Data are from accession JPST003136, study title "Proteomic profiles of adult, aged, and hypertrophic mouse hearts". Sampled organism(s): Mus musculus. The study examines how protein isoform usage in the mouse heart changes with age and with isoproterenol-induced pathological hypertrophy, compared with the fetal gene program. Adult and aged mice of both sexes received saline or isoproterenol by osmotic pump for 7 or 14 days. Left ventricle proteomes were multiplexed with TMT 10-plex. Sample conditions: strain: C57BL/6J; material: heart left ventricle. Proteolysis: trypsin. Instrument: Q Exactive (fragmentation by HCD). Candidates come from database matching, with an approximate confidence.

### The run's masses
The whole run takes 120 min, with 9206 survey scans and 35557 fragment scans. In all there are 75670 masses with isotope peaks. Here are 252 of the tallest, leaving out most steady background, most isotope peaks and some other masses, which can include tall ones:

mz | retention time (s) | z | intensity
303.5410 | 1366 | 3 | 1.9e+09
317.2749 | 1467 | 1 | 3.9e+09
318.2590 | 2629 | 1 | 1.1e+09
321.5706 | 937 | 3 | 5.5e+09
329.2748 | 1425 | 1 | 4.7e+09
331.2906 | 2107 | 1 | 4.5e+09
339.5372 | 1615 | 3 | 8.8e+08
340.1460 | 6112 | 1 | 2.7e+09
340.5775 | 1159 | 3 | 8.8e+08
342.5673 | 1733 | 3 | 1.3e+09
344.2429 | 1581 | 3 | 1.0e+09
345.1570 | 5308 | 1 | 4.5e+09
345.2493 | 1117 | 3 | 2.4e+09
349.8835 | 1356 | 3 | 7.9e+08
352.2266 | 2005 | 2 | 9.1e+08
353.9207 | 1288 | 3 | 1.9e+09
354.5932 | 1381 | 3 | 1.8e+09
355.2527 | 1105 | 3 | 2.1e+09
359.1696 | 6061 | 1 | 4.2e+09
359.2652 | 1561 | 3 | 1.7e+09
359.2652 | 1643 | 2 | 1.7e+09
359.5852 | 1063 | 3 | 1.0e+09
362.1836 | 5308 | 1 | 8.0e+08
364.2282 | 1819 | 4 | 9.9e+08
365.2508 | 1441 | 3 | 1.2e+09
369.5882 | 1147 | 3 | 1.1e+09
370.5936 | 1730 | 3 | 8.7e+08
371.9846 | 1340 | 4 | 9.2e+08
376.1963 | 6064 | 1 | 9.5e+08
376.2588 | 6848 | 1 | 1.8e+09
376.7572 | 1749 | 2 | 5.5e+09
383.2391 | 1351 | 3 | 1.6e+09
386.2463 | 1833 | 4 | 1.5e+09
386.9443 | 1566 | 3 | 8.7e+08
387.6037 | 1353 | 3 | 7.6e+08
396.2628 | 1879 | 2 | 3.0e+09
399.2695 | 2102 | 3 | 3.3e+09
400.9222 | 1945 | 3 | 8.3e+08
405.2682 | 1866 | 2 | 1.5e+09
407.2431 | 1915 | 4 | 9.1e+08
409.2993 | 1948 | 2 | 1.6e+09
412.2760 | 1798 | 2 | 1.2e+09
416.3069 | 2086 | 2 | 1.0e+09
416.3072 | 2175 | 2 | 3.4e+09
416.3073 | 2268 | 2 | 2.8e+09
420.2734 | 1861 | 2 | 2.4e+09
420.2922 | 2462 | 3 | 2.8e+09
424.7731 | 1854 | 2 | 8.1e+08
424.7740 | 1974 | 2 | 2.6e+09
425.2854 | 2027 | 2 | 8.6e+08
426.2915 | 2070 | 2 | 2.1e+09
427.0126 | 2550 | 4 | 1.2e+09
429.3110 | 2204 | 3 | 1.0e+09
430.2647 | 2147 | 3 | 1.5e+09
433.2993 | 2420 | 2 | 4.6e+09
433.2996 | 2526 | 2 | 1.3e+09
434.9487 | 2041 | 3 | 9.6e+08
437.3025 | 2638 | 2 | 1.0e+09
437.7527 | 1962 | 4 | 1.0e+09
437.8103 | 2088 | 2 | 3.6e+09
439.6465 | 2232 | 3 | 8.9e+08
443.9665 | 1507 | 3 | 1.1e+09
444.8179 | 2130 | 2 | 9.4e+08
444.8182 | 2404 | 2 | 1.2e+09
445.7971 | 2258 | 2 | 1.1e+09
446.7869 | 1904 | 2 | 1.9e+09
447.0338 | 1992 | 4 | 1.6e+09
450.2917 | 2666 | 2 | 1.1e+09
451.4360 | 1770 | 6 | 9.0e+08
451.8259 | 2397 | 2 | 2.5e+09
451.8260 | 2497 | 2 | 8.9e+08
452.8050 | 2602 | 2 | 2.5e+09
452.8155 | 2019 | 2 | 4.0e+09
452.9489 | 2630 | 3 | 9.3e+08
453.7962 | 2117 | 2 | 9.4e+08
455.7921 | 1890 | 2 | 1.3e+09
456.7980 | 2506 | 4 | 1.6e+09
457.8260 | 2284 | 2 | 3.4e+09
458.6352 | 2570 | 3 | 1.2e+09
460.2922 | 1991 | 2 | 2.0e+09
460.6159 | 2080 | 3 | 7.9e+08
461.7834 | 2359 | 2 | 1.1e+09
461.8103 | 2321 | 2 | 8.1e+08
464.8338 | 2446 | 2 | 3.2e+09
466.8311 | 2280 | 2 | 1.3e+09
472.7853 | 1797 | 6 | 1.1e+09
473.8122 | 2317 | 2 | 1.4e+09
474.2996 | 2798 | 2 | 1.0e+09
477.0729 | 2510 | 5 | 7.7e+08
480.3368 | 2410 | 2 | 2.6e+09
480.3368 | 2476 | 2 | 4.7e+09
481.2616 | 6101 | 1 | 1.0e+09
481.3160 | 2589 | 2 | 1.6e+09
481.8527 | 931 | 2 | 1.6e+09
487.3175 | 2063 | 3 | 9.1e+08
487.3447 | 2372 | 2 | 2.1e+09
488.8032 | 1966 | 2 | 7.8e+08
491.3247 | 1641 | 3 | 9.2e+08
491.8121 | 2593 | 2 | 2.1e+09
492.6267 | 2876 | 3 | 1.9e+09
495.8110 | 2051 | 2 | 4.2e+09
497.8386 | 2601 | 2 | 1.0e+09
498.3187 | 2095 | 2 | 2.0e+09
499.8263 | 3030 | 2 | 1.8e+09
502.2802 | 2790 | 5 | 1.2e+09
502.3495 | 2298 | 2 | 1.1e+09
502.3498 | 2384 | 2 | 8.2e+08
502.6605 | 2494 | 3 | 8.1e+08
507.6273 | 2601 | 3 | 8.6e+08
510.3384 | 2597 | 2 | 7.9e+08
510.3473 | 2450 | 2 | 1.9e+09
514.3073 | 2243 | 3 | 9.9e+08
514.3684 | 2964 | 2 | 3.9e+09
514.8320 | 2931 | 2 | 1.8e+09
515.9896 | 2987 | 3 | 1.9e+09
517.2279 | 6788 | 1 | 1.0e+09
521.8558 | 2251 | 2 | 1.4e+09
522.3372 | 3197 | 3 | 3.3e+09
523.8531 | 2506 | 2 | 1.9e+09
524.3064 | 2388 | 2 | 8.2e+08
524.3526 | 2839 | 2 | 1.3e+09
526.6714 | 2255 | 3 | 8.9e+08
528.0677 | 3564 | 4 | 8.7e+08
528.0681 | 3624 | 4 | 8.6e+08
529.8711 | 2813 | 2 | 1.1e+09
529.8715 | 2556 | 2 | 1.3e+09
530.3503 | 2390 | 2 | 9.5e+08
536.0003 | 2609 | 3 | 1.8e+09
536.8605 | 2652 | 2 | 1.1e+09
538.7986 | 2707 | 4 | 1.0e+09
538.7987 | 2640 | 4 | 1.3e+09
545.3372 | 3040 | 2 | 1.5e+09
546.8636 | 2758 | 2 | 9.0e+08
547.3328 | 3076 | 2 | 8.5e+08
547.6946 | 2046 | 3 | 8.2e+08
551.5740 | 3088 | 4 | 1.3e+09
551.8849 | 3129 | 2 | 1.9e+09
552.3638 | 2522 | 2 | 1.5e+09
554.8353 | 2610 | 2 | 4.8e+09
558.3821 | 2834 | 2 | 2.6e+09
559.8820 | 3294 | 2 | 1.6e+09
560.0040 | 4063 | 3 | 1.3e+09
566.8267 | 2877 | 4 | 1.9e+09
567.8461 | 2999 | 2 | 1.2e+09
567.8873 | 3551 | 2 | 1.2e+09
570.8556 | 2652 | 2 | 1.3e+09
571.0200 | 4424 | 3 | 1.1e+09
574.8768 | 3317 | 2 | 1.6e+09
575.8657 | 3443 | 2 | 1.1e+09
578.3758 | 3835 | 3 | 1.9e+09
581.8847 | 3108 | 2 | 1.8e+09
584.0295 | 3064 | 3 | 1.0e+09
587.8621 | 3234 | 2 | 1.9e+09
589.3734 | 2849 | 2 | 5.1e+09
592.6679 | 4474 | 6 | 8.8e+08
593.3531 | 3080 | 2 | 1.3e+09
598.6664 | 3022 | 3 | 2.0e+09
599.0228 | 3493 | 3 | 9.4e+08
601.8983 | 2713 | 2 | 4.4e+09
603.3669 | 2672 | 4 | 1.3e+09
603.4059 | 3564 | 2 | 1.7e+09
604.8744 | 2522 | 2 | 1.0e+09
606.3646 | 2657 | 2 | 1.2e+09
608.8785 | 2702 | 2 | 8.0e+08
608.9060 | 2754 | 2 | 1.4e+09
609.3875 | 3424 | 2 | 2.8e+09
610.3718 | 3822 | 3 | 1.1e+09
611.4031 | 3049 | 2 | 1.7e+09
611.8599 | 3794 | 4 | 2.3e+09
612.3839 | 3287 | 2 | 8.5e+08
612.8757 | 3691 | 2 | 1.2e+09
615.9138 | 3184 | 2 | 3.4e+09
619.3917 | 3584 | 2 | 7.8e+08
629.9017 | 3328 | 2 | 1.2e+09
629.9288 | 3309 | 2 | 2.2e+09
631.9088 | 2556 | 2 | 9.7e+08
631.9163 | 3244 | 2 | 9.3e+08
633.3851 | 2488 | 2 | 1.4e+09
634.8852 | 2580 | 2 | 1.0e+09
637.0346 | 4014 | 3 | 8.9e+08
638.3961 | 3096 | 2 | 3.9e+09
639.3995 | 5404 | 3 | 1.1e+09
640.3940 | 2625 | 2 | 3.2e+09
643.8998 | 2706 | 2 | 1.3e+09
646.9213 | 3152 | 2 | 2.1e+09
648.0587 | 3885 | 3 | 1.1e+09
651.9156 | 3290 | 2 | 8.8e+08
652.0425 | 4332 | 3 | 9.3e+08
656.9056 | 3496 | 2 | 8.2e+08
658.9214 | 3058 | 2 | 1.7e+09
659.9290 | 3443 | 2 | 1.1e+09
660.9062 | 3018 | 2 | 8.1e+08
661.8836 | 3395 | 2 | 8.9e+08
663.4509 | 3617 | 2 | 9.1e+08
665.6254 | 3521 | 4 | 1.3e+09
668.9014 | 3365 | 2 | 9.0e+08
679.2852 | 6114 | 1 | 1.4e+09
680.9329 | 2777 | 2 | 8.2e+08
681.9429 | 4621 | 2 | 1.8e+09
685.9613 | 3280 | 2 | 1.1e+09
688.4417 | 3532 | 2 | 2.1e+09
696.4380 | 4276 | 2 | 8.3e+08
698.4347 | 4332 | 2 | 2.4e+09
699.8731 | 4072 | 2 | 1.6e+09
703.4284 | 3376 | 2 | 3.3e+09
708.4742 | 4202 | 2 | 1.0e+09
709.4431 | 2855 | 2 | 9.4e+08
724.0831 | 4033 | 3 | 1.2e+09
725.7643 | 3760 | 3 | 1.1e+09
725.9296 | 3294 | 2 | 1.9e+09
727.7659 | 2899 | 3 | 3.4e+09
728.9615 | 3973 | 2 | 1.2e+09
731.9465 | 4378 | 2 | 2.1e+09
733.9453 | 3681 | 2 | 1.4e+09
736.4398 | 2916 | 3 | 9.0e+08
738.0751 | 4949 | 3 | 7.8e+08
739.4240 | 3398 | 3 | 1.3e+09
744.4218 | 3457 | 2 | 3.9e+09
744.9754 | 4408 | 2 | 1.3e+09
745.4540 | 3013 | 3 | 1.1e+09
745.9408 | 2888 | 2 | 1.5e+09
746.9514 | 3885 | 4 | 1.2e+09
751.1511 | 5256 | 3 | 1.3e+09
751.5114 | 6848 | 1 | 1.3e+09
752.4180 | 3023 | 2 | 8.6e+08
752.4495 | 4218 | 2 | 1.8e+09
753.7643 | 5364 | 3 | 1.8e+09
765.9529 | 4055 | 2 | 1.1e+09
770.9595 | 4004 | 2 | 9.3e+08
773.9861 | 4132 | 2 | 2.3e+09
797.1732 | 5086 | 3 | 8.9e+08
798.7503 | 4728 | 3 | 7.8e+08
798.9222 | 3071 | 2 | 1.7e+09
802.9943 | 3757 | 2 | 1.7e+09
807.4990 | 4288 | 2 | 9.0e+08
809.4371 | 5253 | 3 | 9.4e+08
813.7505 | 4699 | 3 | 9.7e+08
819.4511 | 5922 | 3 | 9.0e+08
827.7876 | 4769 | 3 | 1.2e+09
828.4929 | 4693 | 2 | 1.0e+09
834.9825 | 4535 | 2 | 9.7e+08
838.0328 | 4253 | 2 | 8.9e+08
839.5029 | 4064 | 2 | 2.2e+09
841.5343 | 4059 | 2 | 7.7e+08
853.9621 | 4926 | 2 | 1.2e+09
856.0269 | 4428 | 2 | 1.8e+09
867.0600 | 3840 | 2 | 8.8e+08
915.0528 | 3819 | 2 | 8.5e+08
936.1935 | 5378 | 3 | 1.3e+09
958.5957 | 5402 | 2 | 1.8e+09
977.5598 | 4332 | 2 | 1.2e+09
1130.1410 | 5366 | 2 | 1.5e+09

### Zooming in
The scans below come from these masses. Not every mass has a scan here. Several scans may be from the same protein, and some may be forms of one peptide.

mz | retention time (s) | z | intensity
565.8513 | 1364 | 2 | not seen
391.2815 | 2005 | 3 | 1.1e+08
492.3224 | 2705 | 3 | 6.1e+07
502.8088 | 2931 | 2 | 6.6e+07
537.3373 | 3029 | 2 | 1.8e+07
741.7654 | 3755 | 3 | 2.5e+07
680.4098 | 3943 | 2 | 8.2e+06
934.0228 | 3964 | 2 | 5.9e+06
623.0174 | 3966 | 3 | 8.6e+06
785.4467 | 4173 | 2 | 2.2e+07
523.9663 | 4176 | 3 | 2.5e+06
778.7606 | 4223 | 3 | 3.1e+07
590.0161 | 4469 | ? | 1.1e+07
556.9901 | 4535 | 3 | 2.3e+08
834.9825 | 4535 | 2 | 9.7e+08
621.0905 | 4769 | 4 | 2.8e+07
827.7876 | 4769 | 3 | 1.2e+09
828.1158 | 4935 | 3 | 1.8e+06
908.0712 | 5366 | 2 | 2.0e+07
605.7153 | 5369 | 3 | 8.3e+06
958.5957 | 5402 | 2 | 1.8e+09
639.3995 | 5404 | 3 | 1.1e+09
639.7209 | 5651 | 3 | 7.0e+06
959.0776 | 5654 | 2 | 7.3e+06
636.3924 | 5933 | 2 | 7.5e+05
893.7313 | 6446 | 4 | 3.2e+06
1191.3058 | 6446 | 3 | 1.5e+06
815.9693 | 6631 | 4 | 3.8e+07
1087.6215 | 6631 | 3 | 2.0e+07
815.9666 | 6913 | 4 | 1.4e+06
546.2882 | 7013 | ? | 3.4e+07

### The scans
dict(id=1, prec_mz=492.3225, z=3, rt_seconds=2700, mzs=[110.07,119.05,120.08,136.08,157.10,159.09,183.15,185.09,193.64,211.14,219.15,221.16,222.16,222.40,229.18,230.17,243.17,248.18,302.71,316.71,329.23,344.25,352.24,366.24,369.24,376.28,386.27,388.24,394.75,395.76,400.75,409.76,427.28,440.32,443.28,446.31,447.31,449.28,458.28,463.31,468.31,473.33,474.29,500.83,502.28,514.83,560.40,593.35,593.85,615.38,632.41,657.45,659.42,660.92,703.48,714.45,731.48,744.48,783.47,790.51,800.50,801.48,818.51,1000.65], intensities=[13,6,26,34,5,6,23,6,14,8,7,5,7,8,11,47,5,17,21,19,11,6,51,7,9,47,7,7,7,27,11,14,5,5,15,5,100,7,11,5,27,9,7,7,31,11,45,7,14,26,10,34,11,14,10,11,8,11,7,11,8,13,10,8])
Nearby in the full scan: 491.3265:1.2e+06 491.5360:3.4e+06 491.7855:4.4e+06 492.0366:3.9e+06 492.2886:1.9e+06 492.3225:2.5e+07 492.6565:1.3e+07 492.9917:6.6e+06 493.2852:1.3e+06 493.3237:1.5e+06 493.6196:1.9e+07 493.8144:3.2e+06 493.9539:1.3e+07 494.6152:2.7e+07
Ranking:
#1 (+229.16)-RVFVSPLAK(+229.16) | 99%
Source protein: Dihydrolipoyllysine-residue acetyltransferase component of pyruvate dehydrogenase complex, mitochondrial (Dlat, Q8BMF4)
Interpreted peaks:
F immonium 120.08
int. SP-CO 157.10
int. PL-CO 183.15
int. SP 185.09
b1++ 193.64
int. PL 211.14
cleaved tag 230.17
b2++ 243.17
b3++ 316.71
y4++ 329.23
b4++ 366.24
y1 376.28
b1 386.27
b5-H2O++ 400.75
b5++ 409.76
y2 447.31
b6-H2O++ 449.28
b6++ 458.28
b2-NH3 468.31
b7++ 514.83
y3 560.40
b3-NH3 615.38
b3 632.41
y4 657.45
a4 703.48
b4-NH3 714.45
b4 731.48
y5 744.48
a5 790.51
b5-H2O 800.50
b5-NH3 801.48
b5 818.51

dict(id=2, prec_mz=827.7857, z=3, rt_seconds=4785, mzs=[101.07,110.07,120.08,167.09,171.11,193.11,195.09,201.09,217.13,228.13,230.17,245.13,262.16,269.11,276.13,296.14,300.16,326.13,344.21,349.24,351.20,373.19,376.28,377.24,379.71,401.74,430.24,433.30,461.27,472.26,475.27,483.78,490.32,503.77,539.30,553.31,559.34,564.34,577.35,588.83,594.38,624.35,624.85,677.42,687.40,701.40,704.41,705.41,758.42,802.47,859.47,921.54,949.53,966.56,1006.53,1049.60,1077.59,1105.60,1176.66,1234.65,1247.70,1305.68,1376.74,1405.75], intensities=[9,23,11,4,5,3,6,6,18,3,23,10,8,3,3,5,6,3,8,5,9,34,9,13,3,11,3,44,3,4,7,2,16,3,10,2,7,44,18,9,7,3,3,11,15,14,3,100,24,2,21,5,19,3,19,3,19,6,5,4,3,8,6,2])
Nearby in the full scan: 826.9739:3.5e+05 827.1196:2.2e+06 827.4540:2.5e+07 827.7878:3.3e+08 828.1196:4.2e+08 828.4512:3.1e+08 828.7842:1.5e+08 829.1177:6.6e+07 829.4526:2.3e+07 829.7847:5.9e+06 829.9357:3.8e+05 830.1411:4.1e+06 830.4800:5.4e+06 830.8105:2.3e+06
Ranking:
#1 (+229.16)-FLSQPFQVAEVFTGHMGK(+229.16) | 99%
Source protein: ATP synthase F(1) complex catalytic subunit beta, mitochondrial (Atp5f1b, P56480)
Interpreted peaks:
Q immonium 101.07
H immonium 110.07
F immonium 120.08
int. GH-CO 167.09
int. VA 171.11
int. GH 195.09
int. AE 201.09
int. PF-CO 217.13
int. QV 228.13
cleaved tag 230.17
int. PF 245.13
int. HM 269.11
int. FQ 276.13
int. TGH 296.14
int. VAE 300.16
int. GHM 326.13
a1 349.24
y4++ 351.20
int. QPF 373.19
y1 376.28
b1 377.24
y5++ 379.71
y6++ 430.24
y2 433.30
int. PFQV 472.26
b2 490.32
y7++ 503.77
y8++ 553.31
b3-H2O 559.34
y3 564.34
b3 577.35
a4 677.42
b4-H2O 687.40
y4 701.40
b4 705.41
y5 758.42
b5 802.47
y6 859.47
a6 921.54
b6 949.53
y7 1006.53
a7 1049.60
b7 1077.59
y8 1105.60
b8 1176.66
y9 1234.65
b9 1247.70
y10 1305.68
b10 1376.74

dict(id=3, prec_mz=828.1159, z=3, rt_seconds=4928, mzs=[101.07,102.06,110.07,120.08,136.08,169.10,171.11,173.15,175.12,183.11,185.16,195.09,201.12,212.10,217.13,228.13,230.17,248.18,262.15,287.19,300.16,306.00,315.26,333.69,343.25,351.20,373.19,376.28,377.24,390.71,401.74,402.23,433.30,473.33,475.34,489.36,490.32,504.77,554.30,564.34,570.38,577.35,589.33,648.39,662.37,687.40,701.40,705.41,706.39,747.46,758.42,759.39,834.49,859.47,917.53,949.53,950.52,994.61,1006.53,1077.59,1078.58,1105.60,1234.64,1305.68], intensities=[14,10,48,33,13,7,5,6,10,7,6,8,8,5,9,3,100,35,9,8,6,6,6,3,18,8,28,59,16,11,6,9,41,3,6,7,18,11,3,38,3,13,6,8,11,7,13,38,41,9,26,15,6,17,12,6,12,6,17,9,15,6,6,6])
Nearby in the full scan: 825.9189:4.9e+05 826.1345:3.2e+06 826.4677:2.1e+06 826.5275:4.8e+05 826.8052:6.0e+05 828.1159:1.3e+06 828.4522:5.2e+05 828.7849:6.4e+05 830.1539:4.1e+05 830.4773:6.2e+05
Ranking:
#1 (+229.16)-FLSQPFQVAEVFTGHMGK(+229.16) with an M+1 precursor | 55%
#2 (+229.16)-FLSQPFQ(+0.98)VAEVFTGHMGK(+229.16) | 30%
The 1 Da shift has two readings: isotope or deamidation.
Source protein: ATP synthase F(1) complex catalytic subunit beta, mitochondrial (Atp5f1b, P56480)
Interpreted peaks for the leading candidate:
Q immonium 101.07
E immonium 102.06
H immonium 110.07
F immonium 120.08
int. VA 171.11
int. LS-H2O 183.11
int. GH 195.09
int. LS 201.12
int. QV 228.13
cleaved tag 230.17
int. VAE 300.16
y4++ 351.20
int. QPF 373.19
y1 376.28
b1 377.24
y2 433.30
b2 490.32
y3 564.34
b3 577.35
b4-H2O 687.40
y4 701.40
b4 705.41
y5 758.42
y6 859.47
b6 949.53
y7 1006.53
b7 1077.59
y8 1105.60
y9 1234.64
y10 1305.68

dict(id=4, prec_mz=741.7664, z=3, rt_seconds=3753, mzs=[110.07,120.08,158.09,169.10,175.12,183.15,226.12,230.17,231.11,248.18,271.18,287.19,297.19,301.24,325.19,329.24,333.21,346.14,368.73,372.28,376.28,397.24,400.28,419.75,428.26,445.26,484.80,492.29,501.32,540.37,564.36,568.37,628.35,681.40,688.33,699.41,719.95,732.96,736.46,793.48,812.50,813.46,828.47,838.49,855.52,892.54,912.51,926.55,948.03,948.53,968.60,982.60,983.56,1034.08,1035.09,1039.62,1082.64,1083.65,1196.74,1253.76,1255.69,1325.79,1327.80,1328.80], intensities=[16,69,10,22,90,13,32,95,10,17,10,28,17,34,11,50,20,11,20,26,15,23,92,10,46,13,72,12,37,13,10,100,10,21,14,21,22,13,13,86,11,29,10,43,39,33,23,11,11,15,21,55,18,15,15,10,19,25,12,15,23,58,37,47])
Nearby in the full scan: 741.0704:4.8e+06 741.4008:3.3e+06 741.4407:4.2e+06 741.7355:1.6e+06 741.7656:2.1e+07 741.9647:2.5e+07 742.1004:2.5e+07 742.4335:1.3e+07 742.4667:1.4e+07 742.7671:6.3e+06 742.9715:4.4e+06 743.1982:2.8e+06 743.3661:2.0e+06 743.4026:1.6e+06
Ranking:
#1 (+229.16)-VAPAPAGVFTDIPISNIRR | 99%
Source protein: Dihydrolipoyllysine-residue acetyltransferase component of pyruvate dehydrogenase complex, mitochondrial (Dlat, Q8BMF4)
Interpreted peaks:
F immonium 120.08
y1-NH3 158.09
int. AP 169.10
y1 175.12
int. PAG 226.12
cleaved tag 230.17
a1 301.24
int. PAGV 325.19
b1 329.24
a2 372.28
b2 400.28
y7-NH3++ 419.75
y7++ 428.26
y8++ 484.80
a4 540.37
b4 568.37
y5-NH3 628.35
int. PISNIR 681.40
b6 736.46
b7 793.48
y15++ 828.47
y7-NH3 838.49
y7 855.52
b8 892.54
y17++ 912.51
y18++ 948.03
y18++ isotope 948.53
y8 968.60
b9 1039.62
b11 1255.69

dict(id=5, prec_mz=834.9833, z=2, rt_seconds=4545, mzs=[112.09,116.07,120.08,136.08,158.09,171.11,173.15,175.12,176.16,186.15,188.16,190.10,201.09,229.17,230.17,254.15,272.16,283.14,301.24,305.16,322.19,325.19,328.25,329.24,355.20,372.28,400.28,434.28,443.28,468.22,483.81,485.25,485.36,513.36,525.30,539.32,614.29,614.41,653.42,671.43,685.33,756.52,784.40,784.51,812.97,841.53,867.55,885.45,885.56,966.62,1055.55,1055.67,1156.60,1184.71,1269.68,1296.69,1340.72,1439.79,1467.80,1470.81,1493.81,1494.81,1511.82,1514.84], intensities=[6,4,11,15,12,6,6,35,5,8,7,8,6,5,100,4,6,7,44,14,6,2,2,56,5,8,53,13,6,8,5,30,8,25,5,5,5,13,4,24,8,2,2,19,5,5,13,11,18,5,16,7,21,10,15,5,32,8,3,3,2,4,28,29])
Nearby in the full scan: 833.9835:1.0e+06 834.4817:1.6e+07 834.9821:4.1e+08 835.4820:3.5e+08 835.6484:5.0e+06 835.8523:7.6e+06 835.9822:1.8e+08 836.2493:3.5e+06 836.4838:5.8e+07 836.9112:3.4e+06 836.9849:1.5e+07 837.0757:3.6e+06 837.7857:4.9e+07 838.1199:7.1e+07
Ranking:
#1 (+229.16)-VALTGLTVAEYFR | 99%
Source protein: ATP synthase F(1) complex catalytic subunit beta, mitochondrial (Atp5f1b, P56480)
Interpreted peaks:
R-NH3 immonium 112.09
F immonium 120.08
Y immonium 136.08
y1-NH3 158.09
int. GL 171.11
y1 175.12
int. AE 201.09
cleaved tag 230.17
int. LTG-H2O 254.15
int. LTG 272.16
a1 301.24
y2-NH3 305.16
y2 322.19
b1 329.24
a2 372.28
b2 400.28
y3-NH3 468.22
y3 485.25
a3 485.36
b3 513.36
y4 614.29
b4 614.41
b5-H2O 653.42
b5 671.43
y5 685.33
a6 756.52
y6 784.40
b6 784.51
b7-H2O 867.55
y7 885.45
b7 885.56
b8-H2O 966.62
y9 1055.55
b9 1055.67
y10 1156.60
b10 1184.71
y11 1269.68
y12 1340.72

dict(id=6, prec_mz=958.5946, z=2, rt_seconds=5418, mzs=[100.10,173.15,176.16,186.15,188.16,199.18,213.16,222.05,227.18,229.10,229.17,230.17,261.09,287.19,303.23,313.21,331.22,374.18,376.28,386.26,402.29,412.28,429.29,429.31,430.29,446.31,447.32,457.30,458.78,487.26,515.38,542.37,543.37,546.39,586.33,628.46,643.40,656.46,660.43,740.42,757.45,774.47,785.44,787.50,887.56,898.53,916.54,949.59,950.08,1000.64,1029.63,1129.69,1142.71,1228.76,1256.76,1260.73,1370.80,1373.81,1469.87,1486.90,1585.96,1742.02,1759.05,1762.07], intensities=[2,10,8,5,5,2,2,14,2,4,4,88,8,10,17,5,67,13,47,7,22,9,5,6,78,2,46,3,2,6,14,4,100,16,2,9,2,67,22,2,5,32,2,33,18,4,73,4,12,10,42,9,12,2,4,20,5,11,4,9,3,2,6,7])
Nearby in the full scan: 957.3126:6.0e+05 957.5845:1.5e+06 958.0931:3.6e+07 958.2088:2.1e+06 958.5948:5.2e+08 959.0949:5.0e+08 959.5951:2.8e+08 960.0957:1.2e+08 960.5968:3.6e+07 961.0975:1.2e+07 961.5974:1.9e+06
Ranking:
#1 (+229.16)-TVLIMELINNVAK(+229.16) | 90%
Source protein: ATP synthase F(1) complex catalytic subunit beta, mitochondrial (Atp5f1b, P56480)
Interpreted peaks:
int. LI-CO 199.18
int. VL 213.16
int. LI 227.18
int. NN 229.10
cleaved tag 230.17
int. ME 261.09
a1 303.23
b1 331.22
int. IME 374.18
y1 376.28
a2 402.29
b2-H2O 412.28
y2-H2O 429.31
b2 430.29
y2 447.32
int. LIME 487.26
a3 515.38
b3 543.37
y3 546.39
a4 628.46
y4-NH3 643.40
b4 656.46
y4 660.43
y5-NH3 757.45
y5 774.47
b5 787.50
y6 887.56
b6-H2O 898.53
b6 916.54
parent-H2O++ 949.59
parent-NH3++ 950.08
y7 1000.64
b7 1029.63
y8 1129.69
b8 1142.71
a9 1228.76
b9 1256.76
y9 1260.73
b10 1370.80
y10 1373.81
b11 1469.87
y11 1486.90
y12 1585.96

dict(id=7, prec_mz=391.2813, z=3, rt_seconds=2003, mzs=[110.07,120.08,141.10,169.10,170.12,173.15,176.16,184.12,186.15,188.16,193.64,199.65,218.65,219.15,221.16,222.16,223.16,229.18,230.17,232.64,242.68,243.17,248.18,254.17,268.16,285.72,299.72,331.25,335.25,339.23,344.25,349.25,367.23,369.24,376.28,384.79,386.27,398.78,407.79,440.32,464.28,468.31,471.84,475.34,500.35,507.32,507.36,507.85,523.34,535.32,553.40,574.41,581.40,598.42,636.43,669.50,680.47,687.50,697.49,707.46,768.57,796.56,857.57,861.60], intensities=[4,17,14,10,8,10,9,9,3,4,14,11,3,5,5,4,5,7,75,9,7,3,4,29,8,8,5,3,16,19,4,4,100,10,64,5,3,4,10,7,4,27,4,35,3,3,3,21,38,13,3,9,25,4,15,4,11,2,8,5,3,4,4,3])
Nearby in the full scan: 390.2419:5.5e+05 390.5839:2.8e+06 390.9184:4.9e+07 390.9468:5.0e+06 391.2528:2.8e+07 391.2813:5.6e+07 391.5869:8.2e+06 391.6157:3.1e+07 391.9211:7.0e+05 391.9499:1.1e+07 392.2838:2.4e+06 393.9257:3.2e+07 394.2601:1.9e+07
Ranking:
#1 (+229.16)-IAAIVVK(+229.16) | 80%
Source protein: Tight junction protein 2 (Tjp2, Q9Z0U1), if the peptide is right
Interpreted peaks:
cleaved tag 230.17
y4++ 344.25
y1 376.28
y2 475.34
y3 574.41
b4 598.42
y4 687.50
b5 697.49
b6 796.56

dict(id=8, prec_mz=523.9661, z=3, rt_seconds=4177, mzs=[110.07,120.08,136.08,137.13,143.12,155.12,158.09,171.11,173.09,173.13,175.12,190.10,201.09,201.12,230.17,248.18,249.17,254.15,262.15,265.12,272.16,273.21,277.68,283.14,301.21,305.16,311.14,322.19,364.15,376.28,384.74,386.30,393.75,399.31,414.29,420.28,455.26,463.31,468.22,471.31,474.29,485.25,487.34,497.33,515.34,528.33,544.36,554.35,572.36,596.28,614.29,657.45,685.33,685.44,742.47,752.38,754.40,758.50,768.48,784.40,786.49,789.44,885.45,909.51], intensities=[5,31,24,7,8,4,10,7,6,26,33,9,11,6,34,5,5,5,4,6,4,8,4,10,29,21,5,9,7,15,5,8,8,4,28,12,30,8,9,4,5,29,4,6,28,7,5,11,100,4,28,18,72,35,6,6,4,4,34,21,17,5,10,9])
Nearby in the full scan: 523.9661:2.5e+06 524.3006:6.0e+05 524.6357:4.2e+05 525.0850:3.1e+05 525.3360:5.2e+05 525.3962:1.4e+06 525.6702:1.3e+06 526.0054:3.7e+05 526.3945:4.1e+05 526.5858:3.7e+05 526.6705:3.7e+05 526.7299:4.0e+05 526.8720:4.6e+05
Compared with scan 5, the neutral mass is about 99.08 Da lighter. Recurring here: scan 5's y1, y2, y3, y4, y5, y6 and y7. Shifted by that mass: scan 5's b2 to 301.21 (b1 here), b3 to 414.29 (b2 here), b4 to 515.34 (b3 here), b5 to 572.36 (b4 here), b6 to 685.44 (b5 here).
Ranking:
#1 (+229.16)-ALTGLTVAEYFR | 99%
Source protein: ATP synthase F(1) complex catalytic subunit beta, mitochondrial (Atp5f1b, P56480)
Interpreted peaks:
F immonium 120.08
Y immonium 136.08
int. GL-CO 143.12
y1-NH3 158.09
int. GL 171.11
int. AE-CO 173.09
int. TV-CO 173.13
y1 175.12
int. AE 201.09
int. TV 201.12
cleaved tag 230.17
int. LTG-H2O 254.15
int. LTG 272.16
a1 273.21
int. YF-CO 283.14
b1 301.21
y2-NH3 305.16
int. YF 311.14
y2 322.19
int. AEY 364.15
a2 386.30
b2 414.29
y3-NH3 468.22
y3 485.25
a3 487.34
b3-H2O 497.33
b3 515.34
a4 544.36
b4-H2O 554.35
b4 572.36
y4-H2O 596.28
y4 614.29
a5 657.45
y5 685.33
b5 685.44
a6 758.50
b6-H2O 768.48
y6 784.40
b6 786.49
y7 885.45

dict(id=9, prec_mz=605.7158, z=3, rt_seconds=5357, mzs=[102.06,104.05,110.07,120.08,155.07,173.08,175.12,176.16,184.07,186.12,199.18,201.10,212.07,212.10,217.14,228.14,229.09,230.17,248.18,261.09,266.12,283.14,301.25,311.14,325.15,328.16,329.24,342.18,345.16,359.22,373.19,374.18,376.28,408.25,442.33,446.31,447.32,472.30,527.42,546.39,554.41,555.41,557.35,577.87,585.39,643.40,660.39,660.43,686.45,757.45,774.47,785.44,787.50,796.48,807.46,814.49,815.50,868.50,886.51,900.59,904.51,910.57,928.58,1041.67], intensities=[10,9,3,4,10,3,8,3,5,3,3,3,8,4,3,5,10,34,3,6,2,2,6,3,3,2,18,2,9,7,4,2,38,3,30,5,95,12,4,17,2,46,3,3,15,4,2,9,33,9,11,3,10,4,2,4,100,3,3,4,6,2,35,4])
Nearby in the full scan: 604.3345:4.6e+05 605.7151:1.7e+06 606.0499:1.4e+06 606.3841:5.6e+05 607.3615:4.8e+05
Relative to scan 6, this peptide measures about 101.05 Da lighter. The peaks in common include scan 6's y1, y2, y3, y4 and y5. Moved by the same mass: that scan's b2 to 329.24 (b1 here), b3 to 442.33 (b2 here), b4 to 555.41 (b3 here), b5 to 686.45 (b4 here), b6 to 815.50 (b5 here).
Ranking:
#1 (+229.16)-VLIMELINNVAK(+229.16) | 90%
Source protein: ATP synthase F(1) complex catalytic subunit beta, mitochondrial (Atp5f1b, P56480)
Interpreted peaks:
E immonium 102.06
M immonium 104.05
int. NN-CO 201.10
int. IN 228.14
int. NN 229.09
cleaved tag 230.17
int. ME 261.09
a1 301.25
int. NNV 328.16
b1 329.24
int. INN 342.18
int. IME 374.18
y1 376.28
b2 442.33
y2 447.32
a3 527.42
y3 546.39
b3 555.41
y4-NH3 643.40
y4 660.43
b4 686.45
y5-NH3 757.45
y5 774.47
a5 787.50
b5 815.50
a6 900.59
b6-H2O 910.57
b6 928.58
b7 1041.67

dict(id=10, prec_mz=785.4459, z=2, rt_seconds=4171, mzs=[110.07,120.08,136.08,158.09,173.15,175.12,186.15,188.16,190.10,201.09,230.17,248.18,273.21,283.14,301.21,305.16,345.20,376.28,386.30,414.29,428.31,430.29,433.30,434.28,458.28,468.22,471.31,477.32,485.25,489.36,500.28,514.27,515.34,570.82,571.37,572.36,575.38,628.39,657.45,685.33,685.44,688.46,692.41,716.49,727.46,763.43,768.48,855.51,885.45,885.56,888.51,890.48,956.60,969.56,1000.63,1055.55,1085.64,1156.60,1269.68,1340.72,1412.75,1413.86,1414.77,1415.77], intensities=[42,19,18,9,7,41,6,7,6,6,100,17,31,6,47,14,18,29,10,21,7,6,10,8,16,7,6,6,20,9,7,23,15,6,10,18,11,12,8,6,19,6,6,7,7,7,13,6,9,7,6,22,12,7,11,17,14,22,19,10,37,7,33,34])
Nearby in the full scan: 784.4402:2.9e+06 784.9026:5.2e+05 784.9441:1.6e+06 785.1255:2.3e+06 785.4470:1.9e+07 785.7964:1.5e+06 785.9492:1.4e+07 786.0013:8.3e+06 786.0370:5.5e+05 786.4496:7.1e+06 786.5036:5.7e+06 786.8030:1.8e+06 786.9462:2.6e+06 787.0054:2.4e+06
The same neutral mass as scan 8, in a different charge state and at about the same time. The peaks in common include scan 8's b2, b3, b4, b5, y1, y3, y5 and y7.
Ranking:
#1 (+229.16)-ALTGLTVAEYFR | 99%
Source protein: ATP synthase F(1) complex catalytic subunit beta, mitochondrial (Atp5f1b, P56480)
Interpreted peaks:
F immonium 120.08
Y immonium 136.08
y1-NH3 158.09
y1 175.12
int. AE 201.09
cleaved tag 230.17
a1 273.21
b1 301.21
y2-NH3 305.16
a2 386.30
b2 414.29
y3-NH3 468.22
y3 485.25
b3 515.34
b4 572.36
a5 657.45
y5 685.33
b5 685.44
b6-H2O 768.48
y7 885.45
b7 885.56
b8 956.60
y9 1055.55
b9 1085.64
y10 1156.60
y11 1269.68

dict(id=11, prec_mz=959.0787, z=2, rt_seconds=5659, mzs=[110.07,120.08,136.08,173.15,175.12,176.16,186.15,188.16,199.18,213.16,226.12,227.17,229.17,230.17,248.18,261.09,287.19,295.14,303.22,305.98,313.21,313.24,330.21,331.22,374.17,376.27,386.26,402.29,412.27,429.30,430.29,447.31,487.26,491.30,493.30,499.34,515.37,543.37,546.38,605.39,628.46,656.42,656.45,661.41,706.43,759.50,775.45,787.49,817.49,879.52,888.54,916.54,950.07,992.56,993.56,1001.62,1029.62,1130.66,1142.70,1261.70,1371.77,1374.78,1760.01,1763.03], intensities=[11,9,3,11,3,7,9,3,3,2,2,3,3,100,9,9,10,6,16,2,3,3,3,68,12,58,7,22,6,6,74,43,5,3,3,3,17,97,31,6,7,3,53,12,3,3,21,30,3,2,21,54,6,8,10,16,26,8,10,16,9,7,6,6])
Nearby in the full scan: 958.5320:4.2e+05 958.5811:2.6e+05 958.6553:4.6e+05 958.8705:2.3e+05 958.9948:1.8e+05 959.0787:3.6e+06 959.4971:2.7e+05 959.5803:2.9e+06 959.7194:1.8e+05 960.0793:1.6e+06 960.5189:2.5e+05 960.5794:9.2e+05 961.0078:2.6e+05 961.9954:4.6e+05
Against scan 6, this peptide measures about 0.97 Da heavier. The peaks in common include that scan's b4, b5, b6, b7, b8, y1, y2 and y3. Shifted by that mass: scan 6's b10 to 1371.77, y4 to 661.41, y5 to 775.45, y6 to 888.54, y7 to 1001.62.
Ranking:
#1 (+229.16)-TVLIMELINN(+0.98)VAK(+229.16) | 99%
Source protein: ATP synthase F(1) complex catalytic subunit beta, mitochondrial (Atp5f1b, P56480)
Interpreted peaks:
int. LI-CO 199.18
int. VL 213.16
int. LI 227.17
cleaved tag 230.17
int. ME 261.09
a1 303.22
b1 331.22
int. IME 374.17
y1 376.27
a2 402.29
b2-H2O 412.27
y2-H2O 429.30
b2 430.29
y2 447.31
int. LIME 487.26
a3 515.37
b3 543.37
y3 546.38
a4 628.46
b4 656.45
y4 661.41
a5 759.50
y5 775.45
b5 787.49
y6 888.54
b6 916.54
parent-H2O++ 950.07
y7 1001.62
b7 1029.62
y8 1130.66
b8 1142.70
y9 1261.70
b10 1371.77
y10 1374.78

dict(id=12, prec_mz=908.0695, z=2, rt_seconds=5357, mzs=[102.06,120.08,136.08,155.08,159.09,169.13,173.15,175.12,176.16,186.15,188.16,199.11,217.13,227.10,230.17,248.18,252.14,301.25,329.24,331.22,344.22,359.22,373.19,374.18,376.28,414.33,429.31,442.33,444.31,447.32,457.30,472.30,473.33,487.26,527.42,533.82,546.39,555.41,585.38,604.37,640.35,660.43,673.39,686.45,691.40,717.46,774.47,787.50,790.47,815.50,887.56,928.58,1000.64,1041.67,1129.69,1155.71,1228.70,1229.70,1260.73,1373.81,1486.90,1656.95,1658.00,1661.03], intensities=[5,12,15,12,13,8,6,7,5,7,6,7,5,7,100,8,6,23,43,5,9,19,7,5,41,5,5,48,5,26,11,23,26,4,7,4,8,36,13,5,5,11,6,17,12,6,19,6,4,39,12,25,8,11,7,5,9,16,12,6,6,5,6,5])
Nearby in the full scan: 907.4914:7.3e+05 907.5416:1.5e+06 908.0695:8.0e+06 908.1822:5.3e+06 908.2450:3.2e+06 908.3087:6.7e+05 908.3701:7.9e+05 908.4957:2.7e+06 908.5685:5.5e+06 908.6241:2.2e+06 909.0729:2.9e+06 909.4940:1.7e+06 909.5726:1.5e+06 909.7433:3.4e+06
Same neutral mass as scan 9, at another charge and at about the same time. The peaks in common include that scan's b5, b6, b7, y1, y2, y3, y4 and y5.
Ranking:
#1 (+229.16)-VLIMELINNVAK(+229.16) | 90%
Source protein: ATP synthase F(1) complex catalytic subunit beta, mitochondrial (Atp5f1b, P56480)
Interpreted peaks:
E immonium 102.06
cleaved tag 230.17
a1 301.25
b1 329.24
int. IME 374.18
y1 376.28
a2 414.33
y2-H2O 429.31
b2 442.33
y2 447.32
int. LIME 487.26
a3 527.42
y3 546.39
b3 555.41
y4 660.43
b4 686.45
y5 774.47
a5 787.50
b5 815.50
y6 887.56
b6 928.58
y7 1000.64
b7 1041.67
y8 1129.69
b8 1155.71
y9 1260.73
y10 1373.81
y11 1486.90

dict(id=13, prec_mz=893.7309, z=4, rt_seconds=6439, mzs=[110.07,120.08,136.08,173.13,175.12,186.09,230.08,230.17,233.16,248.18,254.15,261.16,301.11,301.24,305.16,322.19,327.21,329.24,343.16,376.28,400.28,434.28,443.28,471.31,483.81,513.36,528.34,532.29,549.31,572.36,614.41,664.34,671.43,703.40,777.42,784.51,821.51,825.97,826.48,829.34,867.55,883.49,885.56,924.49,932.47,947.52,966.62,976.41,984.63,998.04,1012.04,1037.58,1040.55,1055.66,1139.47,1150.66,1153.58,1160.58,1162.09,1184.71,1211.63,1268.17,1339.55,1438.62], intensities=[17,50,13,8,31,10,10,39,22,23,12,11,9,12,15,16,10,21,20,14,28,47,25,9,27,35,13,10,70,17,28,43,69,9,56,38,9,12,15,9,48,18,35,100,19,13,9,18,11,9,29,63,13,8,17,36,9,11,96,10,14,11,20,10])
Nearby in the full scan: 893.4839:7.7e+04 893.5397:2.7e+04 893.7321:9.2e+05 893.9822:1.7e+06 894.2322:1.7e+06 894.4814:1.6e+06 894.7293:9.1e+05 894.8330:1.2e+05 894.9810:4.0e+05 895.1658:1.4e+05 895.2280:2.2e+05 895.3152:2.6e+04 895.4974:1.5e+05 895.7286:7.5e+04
Against scan 5, this peptide measures about 1902.94 Da heavier. Recurring here: that scan's b4, b5, b6, b7, b9, b10, y1 and y2.
Ranking:
#1 (+229.16)-VALTGLTVAEYFRDQEGQDVLLFIDNIFR | 99%
Source protein: ATP synthase F(1) complex catalytic subunit beta, mitochondrial (Atp5f1b, P56480)
Interpreted peaks:
F immonium 120.08
Y immonium 136.08
y1 175.12
int. GQ 186.09
int. DN 230.08
cleaved tag 230.17
int. LF-CO 233.16
int. LF 261.16
int. GQD 301.11
a1 301.24
y2-NH3 305.16
y2 322.19
b1 329.24
int. QDV 343.16
b2 400.28
b3 513.36
y4-NH3 532.29
y4 549.31
b4 614.41
y5 664.34
b5 671.43
y6 777.42
b6 784.51
b13++ 825.97
b13++ isotope 826.48
b7-H2O 867.55
b14++ 883.49
b7 885.56
y7 924.49
b15++ 947.52
b8-H2O 966.62
b8 984.63
b16++ 1012.04
y8 1037.58
b17++ 1040.55
b9 1055.66
y9 1150.66
b19-NH3++ 1153.58
b19++ 1162.09
b10 1184.71
b20++ 1211.63
b21++ 1268.17

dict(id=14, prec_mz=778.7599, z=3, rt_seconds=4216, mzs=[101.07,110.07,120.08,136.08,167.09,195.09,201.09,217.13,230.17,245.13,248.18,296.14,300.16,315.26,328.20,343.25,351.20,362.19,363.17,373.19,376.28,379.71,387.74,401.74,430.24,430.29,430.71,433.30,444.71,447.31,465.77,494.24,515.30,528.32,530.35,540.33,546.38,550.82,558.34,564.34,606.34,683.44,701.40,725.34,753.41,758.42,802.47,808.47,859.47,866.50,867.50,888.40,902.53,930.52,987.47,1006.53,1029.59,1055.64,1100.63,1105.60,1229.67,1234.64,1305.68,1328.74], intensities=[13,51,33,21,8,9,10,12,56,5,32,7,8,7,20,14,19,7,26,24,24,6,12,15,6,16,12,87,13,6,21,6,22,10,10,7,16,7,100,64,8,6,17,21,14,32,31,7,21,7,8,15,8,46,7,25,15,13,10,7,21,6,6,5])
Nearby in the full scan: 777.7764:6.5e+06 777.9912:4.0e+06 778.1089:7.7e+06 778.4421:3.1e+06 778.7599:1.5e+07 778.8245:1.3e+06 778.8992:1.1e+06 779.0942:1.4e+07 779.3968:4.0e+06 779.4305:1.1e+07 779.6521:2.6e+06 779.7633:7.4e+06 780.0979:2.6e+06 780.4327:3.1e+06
Relative to scan 2, this peptide measures about 147.08 Da lighter. The peaks in common include scan 2's y5, y5++, y6, y6++, y7, y8, y9 and y10. Moved by the same mass: scan 2's b2 to 343.25 (b1 here), b3 to 430.29 (b2 here), b4 to 558.34 (b3 here), b6 to 802.47 (b5 here), b7 to 930.52 (b6 here).
Ranking:
#1 (+229.16)-LSQPFQVAEVFTGHMGK(+229.16) | 99%
Source protein: ATP synthase F(1) complex catalytic subunit beta, mitochondrial (Atp5f1b, P56480)
Interpreted peaks:
Q immonium 101.07
H immonium 110.07
F immonium 120.08
int. GH-CO 167.09
int. GH 195.09
int. AE 201.09
int. PF-CO 217.13
cleaved tag 230.17
int. PF 245.13
int. TGH 296.14
int. VAE 300.16
a1 315.26
b1 343.25
y4++ 351.20
int. QPF 373.19
y1 376.28
y5++ 379.71
y6++ 430.24
b2 430.29
y2 433.30
a3 530.35
b3-H2O 540.33
b3 558.34
y3 564.34
y4 701.40
y5 758.42
b5 802.47
y6 859.47
a6 902.53
b6 930.52
y7 1006.53
b7 1029.59
b8 1100.63
y8 1105.60
b9 1229.67
y9 1234.64
y10 1305.68
b10 1328.74

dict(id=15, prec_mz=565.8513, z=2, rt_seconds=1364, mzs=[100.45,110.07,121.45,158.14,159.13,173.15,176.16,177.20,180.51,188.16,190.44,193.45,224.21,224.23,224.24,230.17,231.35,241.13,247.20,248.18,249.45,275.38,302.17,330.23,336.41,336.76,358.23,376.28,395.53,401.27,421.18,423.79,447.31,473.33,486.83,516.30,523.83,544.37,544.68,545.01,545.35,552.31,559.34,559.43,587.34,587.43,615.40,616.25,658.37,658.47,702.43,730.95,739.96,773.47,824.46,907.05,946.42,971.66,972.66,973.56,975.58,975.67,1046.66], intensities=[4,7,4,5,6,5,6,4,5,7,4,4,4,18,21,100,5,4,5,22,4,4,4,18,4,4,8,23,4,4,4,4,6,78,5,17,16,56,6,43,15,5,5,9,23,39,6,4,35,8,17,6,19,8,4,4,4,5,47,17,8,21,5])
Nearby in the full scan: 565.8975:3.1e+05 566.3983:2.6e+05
Ranking:
#1 (+229.16)-QASAAPK(+229.16) | 99%
Source protein: ATP synthase F(1) complex catalytic subunit beta, mitochondrial (Atp5f1b, P56480)
Interpreted peaks:
cleaved tag 230.17
a1 330.23
b1 358.23
y1 376.28
a2 401.27
y2 473.33
b3 516.30
y3 544.37
a4 559.34
b4 587.34
y4 615.40
b5 658.37
y5 702.43
y6 773.47

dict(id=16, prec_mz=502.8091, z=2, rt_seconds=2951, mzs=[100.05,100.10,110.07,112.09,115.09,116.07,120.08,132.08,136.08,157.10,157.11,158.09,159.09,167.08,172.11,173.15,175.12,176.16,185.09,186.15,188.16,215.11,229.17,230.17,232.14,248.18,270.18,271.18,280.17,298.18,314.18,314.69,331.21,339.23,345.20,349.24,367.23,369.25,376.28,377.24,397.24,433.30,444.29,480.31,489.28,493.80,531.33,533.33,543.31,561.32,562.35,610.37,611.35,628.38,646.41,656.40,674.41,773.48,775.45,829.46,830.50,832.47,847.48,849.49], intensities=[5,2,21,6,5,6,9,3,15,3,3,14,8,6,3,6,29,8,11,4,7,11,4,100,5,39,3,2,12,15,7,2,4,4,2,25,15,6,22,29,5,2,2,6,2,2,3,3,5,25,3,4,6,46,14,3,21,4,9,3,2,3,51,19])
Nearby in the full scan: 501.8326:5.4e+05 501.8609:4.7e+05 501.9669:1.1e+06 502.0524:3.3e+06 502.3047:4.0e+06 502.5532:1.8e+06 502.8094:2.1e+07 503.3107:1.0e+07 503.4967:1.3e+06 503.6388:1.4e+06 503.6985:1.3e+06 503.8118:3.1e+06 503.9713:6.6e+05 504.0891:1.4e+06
Ranking:
#1 (+229.16)-MLSLVGR | 95%
Source protein: ATP synthase F(1) complex catalytic subunit beta, mitochondrial (Atp5f1b, P56480)
Interpreted peaks:
R-NH3 immonium 112.09
y1-H2O 157.11
y1-NH3 158.09
y1 175.12
y2-NH3 215.11
cleaved tag 230.17
y2 232.14
y3-NH3 314.18
y3 331.21
y4 444.29
parent-H2O++ 493.80
y5 531.33
a3 533.33
b3-H2O 543.31
b3 561.32
a4 646.41
b4-H2O 656.40
b4 674.41
b5 773.48
b6 830.50

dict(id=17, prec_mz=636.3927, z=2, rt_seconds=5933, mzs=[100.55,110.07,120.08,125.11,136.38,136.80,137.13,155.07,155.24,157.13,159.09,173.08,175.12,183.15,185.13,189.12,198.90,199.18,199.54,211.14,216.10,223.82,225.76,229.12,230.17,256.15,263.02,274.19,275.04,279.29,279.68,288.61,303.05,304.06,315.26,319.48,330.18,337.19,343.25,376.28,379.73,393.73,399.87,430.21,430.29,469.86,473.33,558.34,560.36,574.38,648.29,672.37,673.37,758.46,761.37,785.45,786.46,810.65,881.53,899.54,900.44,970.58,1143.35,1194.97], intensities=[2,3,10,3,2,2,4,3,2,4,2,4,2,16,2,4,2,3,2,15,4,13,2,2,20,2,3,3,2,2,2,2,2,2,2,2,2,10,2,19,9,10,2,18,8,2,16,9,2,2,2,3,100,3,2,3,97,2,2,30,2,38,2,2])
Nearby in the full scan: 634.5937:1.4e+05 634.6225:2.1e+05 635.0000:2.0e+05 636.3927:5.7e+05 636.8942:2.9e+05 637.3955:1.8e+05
Ranking:
#1 (+229.16)-SLQDIIAILG | 99%
Source protein: ATP synthase F(1) complex catalytic subunit beta, mitochondrial (Atp5f1b, P56480)
Interpreted peaks:
int. IA-CO 157.13
int. IA 185.13
y2 189.12
int. DI 229.12
cleaved tag 230.17
b2 430.29
b3 558.34
b4 673.37
a5 758.46
b5 786.46
b6-H2O 881.53
b6 899.54
b7 970.58

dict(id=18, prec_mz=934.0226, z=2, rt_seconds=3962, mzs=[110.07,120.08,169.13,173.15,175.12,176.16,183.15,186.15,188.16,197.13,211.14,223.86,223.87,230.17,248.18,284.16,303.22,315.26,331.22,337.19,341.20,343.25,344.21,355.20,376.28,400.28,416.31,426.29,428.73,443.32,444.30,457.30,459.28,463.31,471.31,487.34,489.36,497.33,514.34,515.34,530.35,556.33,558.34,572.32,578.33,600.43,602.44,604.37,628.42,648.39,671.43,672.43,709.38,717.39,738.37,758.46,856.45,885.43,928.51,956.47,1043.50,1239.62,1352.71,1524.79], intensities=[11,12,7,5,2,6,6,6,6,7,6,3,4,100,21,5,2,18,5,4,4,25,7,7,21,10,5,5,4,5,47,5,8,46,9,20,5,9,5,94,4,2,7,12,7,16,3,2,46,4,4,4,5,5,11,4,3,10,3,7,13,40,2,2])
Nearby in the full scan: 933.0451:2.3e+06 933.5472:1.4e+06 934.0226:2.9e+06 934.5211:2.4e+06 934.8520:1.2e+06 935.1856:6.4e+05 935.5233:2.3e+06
Ranking:
#1 (+229.16)-LTAIPVSAFC(+57.02)DSK(+229.16) | 99%
Source protein: Kynurenine--oxoglutarate transaminase 3 (Kyat3, Q71RI9)
Interpreted peaks:
F immonium 120.08
int. PV-CO 169.13
int. IP-CO 183.15
int. PV 197.13
int. IP 211.14
cleaved tag 230.17
int. PVS 284.16
a1 315.26
b1 343.25
int. PVSA 355.20
y1 376.28
a2 416.31
b2-H2O 426.29
b2 444.30
y2 463.31
a3 487.34
b3-H2O 497.33
b3 515.34
y3 578.33
a4 600.43
b4 628.42
y4 738.37
y5 885.43
y6 956.47
y7 1043.50
y9 1239.62
y10 1352.71
y12 1524.79

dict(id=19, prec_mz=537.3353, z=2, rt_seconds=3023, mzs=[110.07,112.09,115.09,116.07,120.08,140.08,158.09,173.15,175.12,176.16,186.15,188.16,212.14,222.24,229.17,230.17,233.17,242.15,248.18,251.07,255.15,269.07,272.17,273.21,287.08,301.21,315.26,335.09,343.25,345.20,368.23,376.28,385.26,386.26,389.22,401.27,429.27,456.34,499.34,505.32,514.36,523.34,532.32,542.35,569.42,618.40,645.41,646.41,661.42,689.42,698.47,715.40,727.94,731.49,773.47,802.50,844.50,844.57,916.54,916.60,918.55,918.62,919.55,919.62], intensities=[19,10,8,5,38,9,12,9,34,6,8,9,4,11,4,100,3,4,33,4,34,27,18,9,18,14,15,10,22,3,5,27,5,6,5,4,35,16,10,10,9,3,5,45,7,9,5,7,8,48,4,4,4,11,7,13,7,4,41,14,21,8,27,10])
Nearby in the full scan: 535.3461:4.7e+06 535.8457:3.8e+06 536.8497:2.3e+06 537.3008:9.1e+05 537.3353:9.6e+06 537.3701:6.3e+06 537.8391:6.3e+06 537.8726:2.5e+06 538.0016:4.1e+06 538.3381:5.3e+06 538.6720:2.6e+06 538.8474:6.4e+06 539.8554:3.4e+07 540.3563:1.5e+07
Ranking:
#1 (+229.16)-AQLFLPR | 99%
Source protein: Ecto-ADP-ribosyltransferase 3 (Art3, Q8R2G4)
Interpreted peaks:
R-NH3 immonium 112.09
F immonium 120.08
y1-NH3 158.09
y1 175.12
cleaved tag 230.17
y2-NH3 255.15
y2 272.17
a1 273.21
b1 301.21
y3-NH3 368.23
y3 385.26
int. QLF 389.22
a2 401.27
b2 429.27
a3 514.36
y4 532.32
b3 542.35
y5 645.41
a4 661.42
b4 689.42
y6 773.47
b5 802.50

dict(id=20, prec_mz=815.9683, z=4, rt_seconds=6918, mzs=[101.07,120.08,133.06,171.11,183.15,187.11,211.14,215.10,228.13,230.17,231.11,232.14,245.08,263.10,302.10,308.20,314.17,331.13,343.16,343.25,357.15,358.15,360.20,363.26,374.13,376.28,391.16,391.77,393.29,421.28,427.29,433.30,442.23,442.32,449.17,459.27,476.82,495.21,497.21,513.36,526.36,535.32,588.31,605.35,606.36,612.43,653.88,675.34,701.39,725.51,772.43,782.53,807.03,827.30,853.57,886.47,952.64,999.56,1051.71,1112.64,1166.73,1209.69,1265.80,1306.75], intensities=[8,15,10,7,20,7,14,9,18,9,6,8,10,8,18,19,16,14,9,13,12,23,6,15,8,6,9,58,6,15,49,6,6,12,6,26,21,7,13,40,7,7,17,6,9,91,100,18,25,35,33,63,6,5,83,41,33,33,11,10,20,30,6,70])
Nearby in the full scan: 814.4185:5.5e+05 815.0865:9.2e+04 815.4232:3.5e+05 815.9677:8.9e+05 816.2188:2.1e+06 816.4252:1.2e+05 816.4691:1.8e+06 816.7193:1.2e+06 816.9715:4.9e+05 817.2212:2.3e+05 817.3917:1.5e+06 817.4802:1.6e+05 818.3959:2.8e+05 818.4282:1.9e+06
Ranking:
#1 (+229.16)-IVAVIGAVVDVQFDEGLPPILNALEVQGR | 99%
Source protein: ATP synthase F(1) complex catalytic subunit beta, mitochondrial (Atp5f1b, P56480)
Interpreted peaks:
Q immonium 101.07
F immonium 120.08
int. VA 171.11
int. LP-CO 183.15
int. VD-CO 187.11
int. LP 211.14
int. VD 215.10
int. VQ 228.13
cleaved tag 230.17
y2 232.14
int. DE 245.08
int. FD 263.10
int. DEG 302.10
int. LPP 308.20
int. VVD 314.17
int. DVQ 343.16
b1 343.25
y3 360.20
int. QFD 391.16
int. LPPI 421.28
int. VDVQ 442.23
b2 442.32
int. FDEG 449.17
y4 459.27
b3 513.36
int. PPILN 535.32
y5 588.31
y11++ 605.35
int. PPILNA 606.36
b4 612.43
y12++ 653.88
y6 701.39
b5 725.51
y7 772.43
b6 782.53
b7 853.57
y8 886.47
b8 952.64
y9 999.56
b9 1051.71
y10 1112.64
b10 1166.73
y11 1209.69
b11 1265.80
y12 1306.75

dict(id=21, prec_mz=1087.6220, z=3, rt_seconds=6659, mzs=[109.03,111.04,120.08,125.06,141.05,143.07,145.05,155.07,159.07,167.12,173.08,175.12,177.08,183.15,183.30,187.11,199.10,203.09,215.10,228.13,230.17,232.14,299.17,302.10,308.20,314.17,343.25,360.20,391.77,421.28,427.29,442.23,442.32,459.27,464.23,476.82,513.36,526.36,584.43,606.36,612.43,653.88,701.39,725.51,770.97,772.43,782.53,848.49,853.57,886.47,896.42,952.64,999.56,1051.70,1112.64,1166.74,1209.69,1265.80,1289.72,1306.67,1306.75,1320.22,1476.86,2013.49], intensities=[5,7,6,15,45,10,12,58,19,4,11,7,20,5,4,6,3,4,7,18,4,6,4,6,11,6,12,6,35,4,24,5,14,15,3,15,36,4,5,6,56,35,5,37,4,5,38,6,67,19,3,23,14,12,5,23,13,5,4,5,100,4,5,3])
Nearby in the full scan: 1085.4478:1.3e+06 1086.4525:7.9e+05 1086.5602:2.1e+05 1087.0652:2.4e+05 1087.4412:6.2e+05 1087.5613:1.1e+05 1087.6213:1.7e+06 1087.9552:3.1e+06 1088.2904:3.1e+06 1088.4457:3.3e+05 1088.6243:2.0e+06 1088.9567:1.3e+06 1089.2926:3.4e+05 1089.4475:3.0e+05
Same neutral mass as scan 20, in a different charge state, but 4 min earlier. Recurring here: that scan's y6, y7, y8, y9, y10, y11, y12 and y12++.
Ranking:
#1 (+229.16)-IVAVIGAVVDVQFDEGLPPILNALEVQGR | 99%
Source protein: ATP synthase F(1) complex catalytic subunit beta, mitochondrial (Atp5f1b, P56480)
Interpreted peaks:
F immonium 120.08
y1 175.12
int. VD-CO 187.11
int. VD 215.10
int. VQ 228.13
cleaved tag 230.17
y2 232.14
int. LNA 299.17
int. DEG 302.10
int. LPP 308.20
int. VVD 314.17
b1 343.25
y3 360.20
int. LPPI 421.28
int. VDVQ 442.23
b2 442.32
y4 459.27
b3 513.36
a4 584.43
int. PPILNA 606.36
b4 612.43
y12++ 653.88
y6 701.39
b5 725.51
y7 772.43
b6 782.53
b7 853.57
y8 886.47
b8 952.64
y9 999.56
b9 1051.70
y10 1112.64
b10 1166.74
y11 1209.69
b11 1265.80
y12-NH3 1289.72
y12 1306.75
y14 1476.86

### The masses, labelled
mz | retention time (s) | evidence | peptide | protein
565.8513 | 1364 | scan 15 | (+229.16)-QASAAPK(+229.16) | Atp5f1b
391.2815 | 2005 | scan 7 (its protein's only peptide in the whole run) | (+229.16)-IAAIVVK(+229.16) (uncertain) | Tjp2, if the peptide is right (rests on one peptide)
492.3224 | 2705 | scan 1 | (+229.16)-RVFVSPLAK(+229.16) | Dlat
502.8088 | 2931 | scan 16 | (+229.16)-MLSLVGR | Atp5f1b
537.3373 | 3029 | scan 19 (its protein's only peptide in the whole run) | (+229.16)-AQLFLPR | Art3 (rests on one peptide)
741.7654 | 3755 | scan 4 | (+229.16)-VAPAPAGVFTDIPISNIRR | Dlat
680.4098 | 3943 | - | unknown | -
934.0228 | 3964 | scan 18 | (+229.16)-LTAIPVSAFC(+57.02)DSK(+229.16) | Kyat3
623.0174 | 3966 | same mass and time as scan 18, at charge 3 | (+229.16)-LTAIPVSAFC(+57.02)DSK(+229.16) | Kyat3
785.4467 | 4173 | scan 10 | (+229.16)-ALTGLTVAEYFR | Atp5f1b
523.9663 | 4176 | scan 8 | (+229.16)-ALTGLTVAEYFR | Atp5f1b
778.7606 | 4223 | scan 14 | (+229.16)-LSQPFQVAEVFTGHMGK(+229.16) | Atp5f1b
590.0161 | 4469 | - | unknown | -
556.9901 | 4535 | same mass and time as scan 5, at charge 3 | (+229.16)-VALTGLTVAEYFR | Atp5f1b
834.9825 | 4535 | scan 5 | (+229.16)-VALTGLTVAEYFR | Atp5f1b
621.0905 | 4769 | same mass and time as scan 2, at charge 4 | (+229.16)-FLSQPFQVAEVFTGHMGK(+229.16) | Atp5f1b
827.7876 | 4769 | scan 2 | (+229.16)-FLSQPFQVAEVFTGHMGK(+229.16) | Atp5f1b
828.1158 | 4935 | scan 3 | (+229.16)-FLSQPFQVAEVFTGHMGK(+229.16) with an M+1 precursor (uncertain) | Atp5f1b
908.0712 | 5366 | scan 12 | (+229.16)-VLIMELINNVAK(+229.16) | Atp5f1b
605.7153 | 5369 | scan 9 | (+229.16)-VLIMELINNVAK(+229.16) | Atp5f1b
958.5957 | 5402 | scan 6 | (+229.16)-TVLIMELINNVAK(+229.16) | Atp5f1b
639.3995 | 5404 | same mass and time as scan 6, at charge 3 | (+229.16)-TVLIMELINNVAK(+229.16) | Atp5f1b
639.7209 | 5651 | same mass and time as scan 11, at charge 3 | (+229.16)-TVLIMELINN(+0.98)VAK(+229.16) | Atp5f1b
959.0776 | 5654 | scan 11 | (+229.16)-TVLIMELINN(+0.98)VAK(+229.16) | Atp5f1b
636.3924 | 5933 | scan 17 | (+229.16)-SLQDIIAILG | Atp5f1b
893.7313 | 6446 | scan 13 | (+229.16)-VALTGLTVAEYFRDQEGQDVLLFIDNIFR | Atp5f1b
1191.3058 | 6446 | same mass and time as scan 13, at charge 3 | (+229.16)-VALTGLTVAEYFRDQEGQDVLLFIDNIFR | Atp5f1b
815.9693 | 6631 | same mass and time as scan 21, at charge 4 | (+229.16)-IVAVIGAVVDVQFDEGLPPILNALEVQGR | Atp5f1b
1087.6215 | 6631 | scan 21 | (+229.16)-IVAVIGAVVDVQFDEGLPPILNALEVQGR | Atp5f1b
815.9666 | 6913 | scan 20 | (+229.16)-IVAVIGAVVDVQFDEGLPPILNALEVQGR | Atp5f1b
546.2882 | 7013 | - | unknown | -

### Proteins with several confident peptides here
- Scans 1 and 4: 2 peptides of Dihydrolipoyllysine-residue acetyltransferase component of pyruvate dehydrogenase complex, mitochondrial (Dlat, Q8BMF4). These scans cover residues 349-357 and 407-425 of its 642 residues.
- Scans 2, 3, 5, 6, 8, 9, 10, 11, 12, 13, 14, 15, 16, 17, 20 and 21: 11 peptides of ATP synthase F(1) complex catalytic subunit beta, mitochondrial (Atp5f1b, P56480). These scans cover residues 1-7, 49-55, 63-91, 213-225, 282-310, 433-442 and 463-480 of its 529 residues.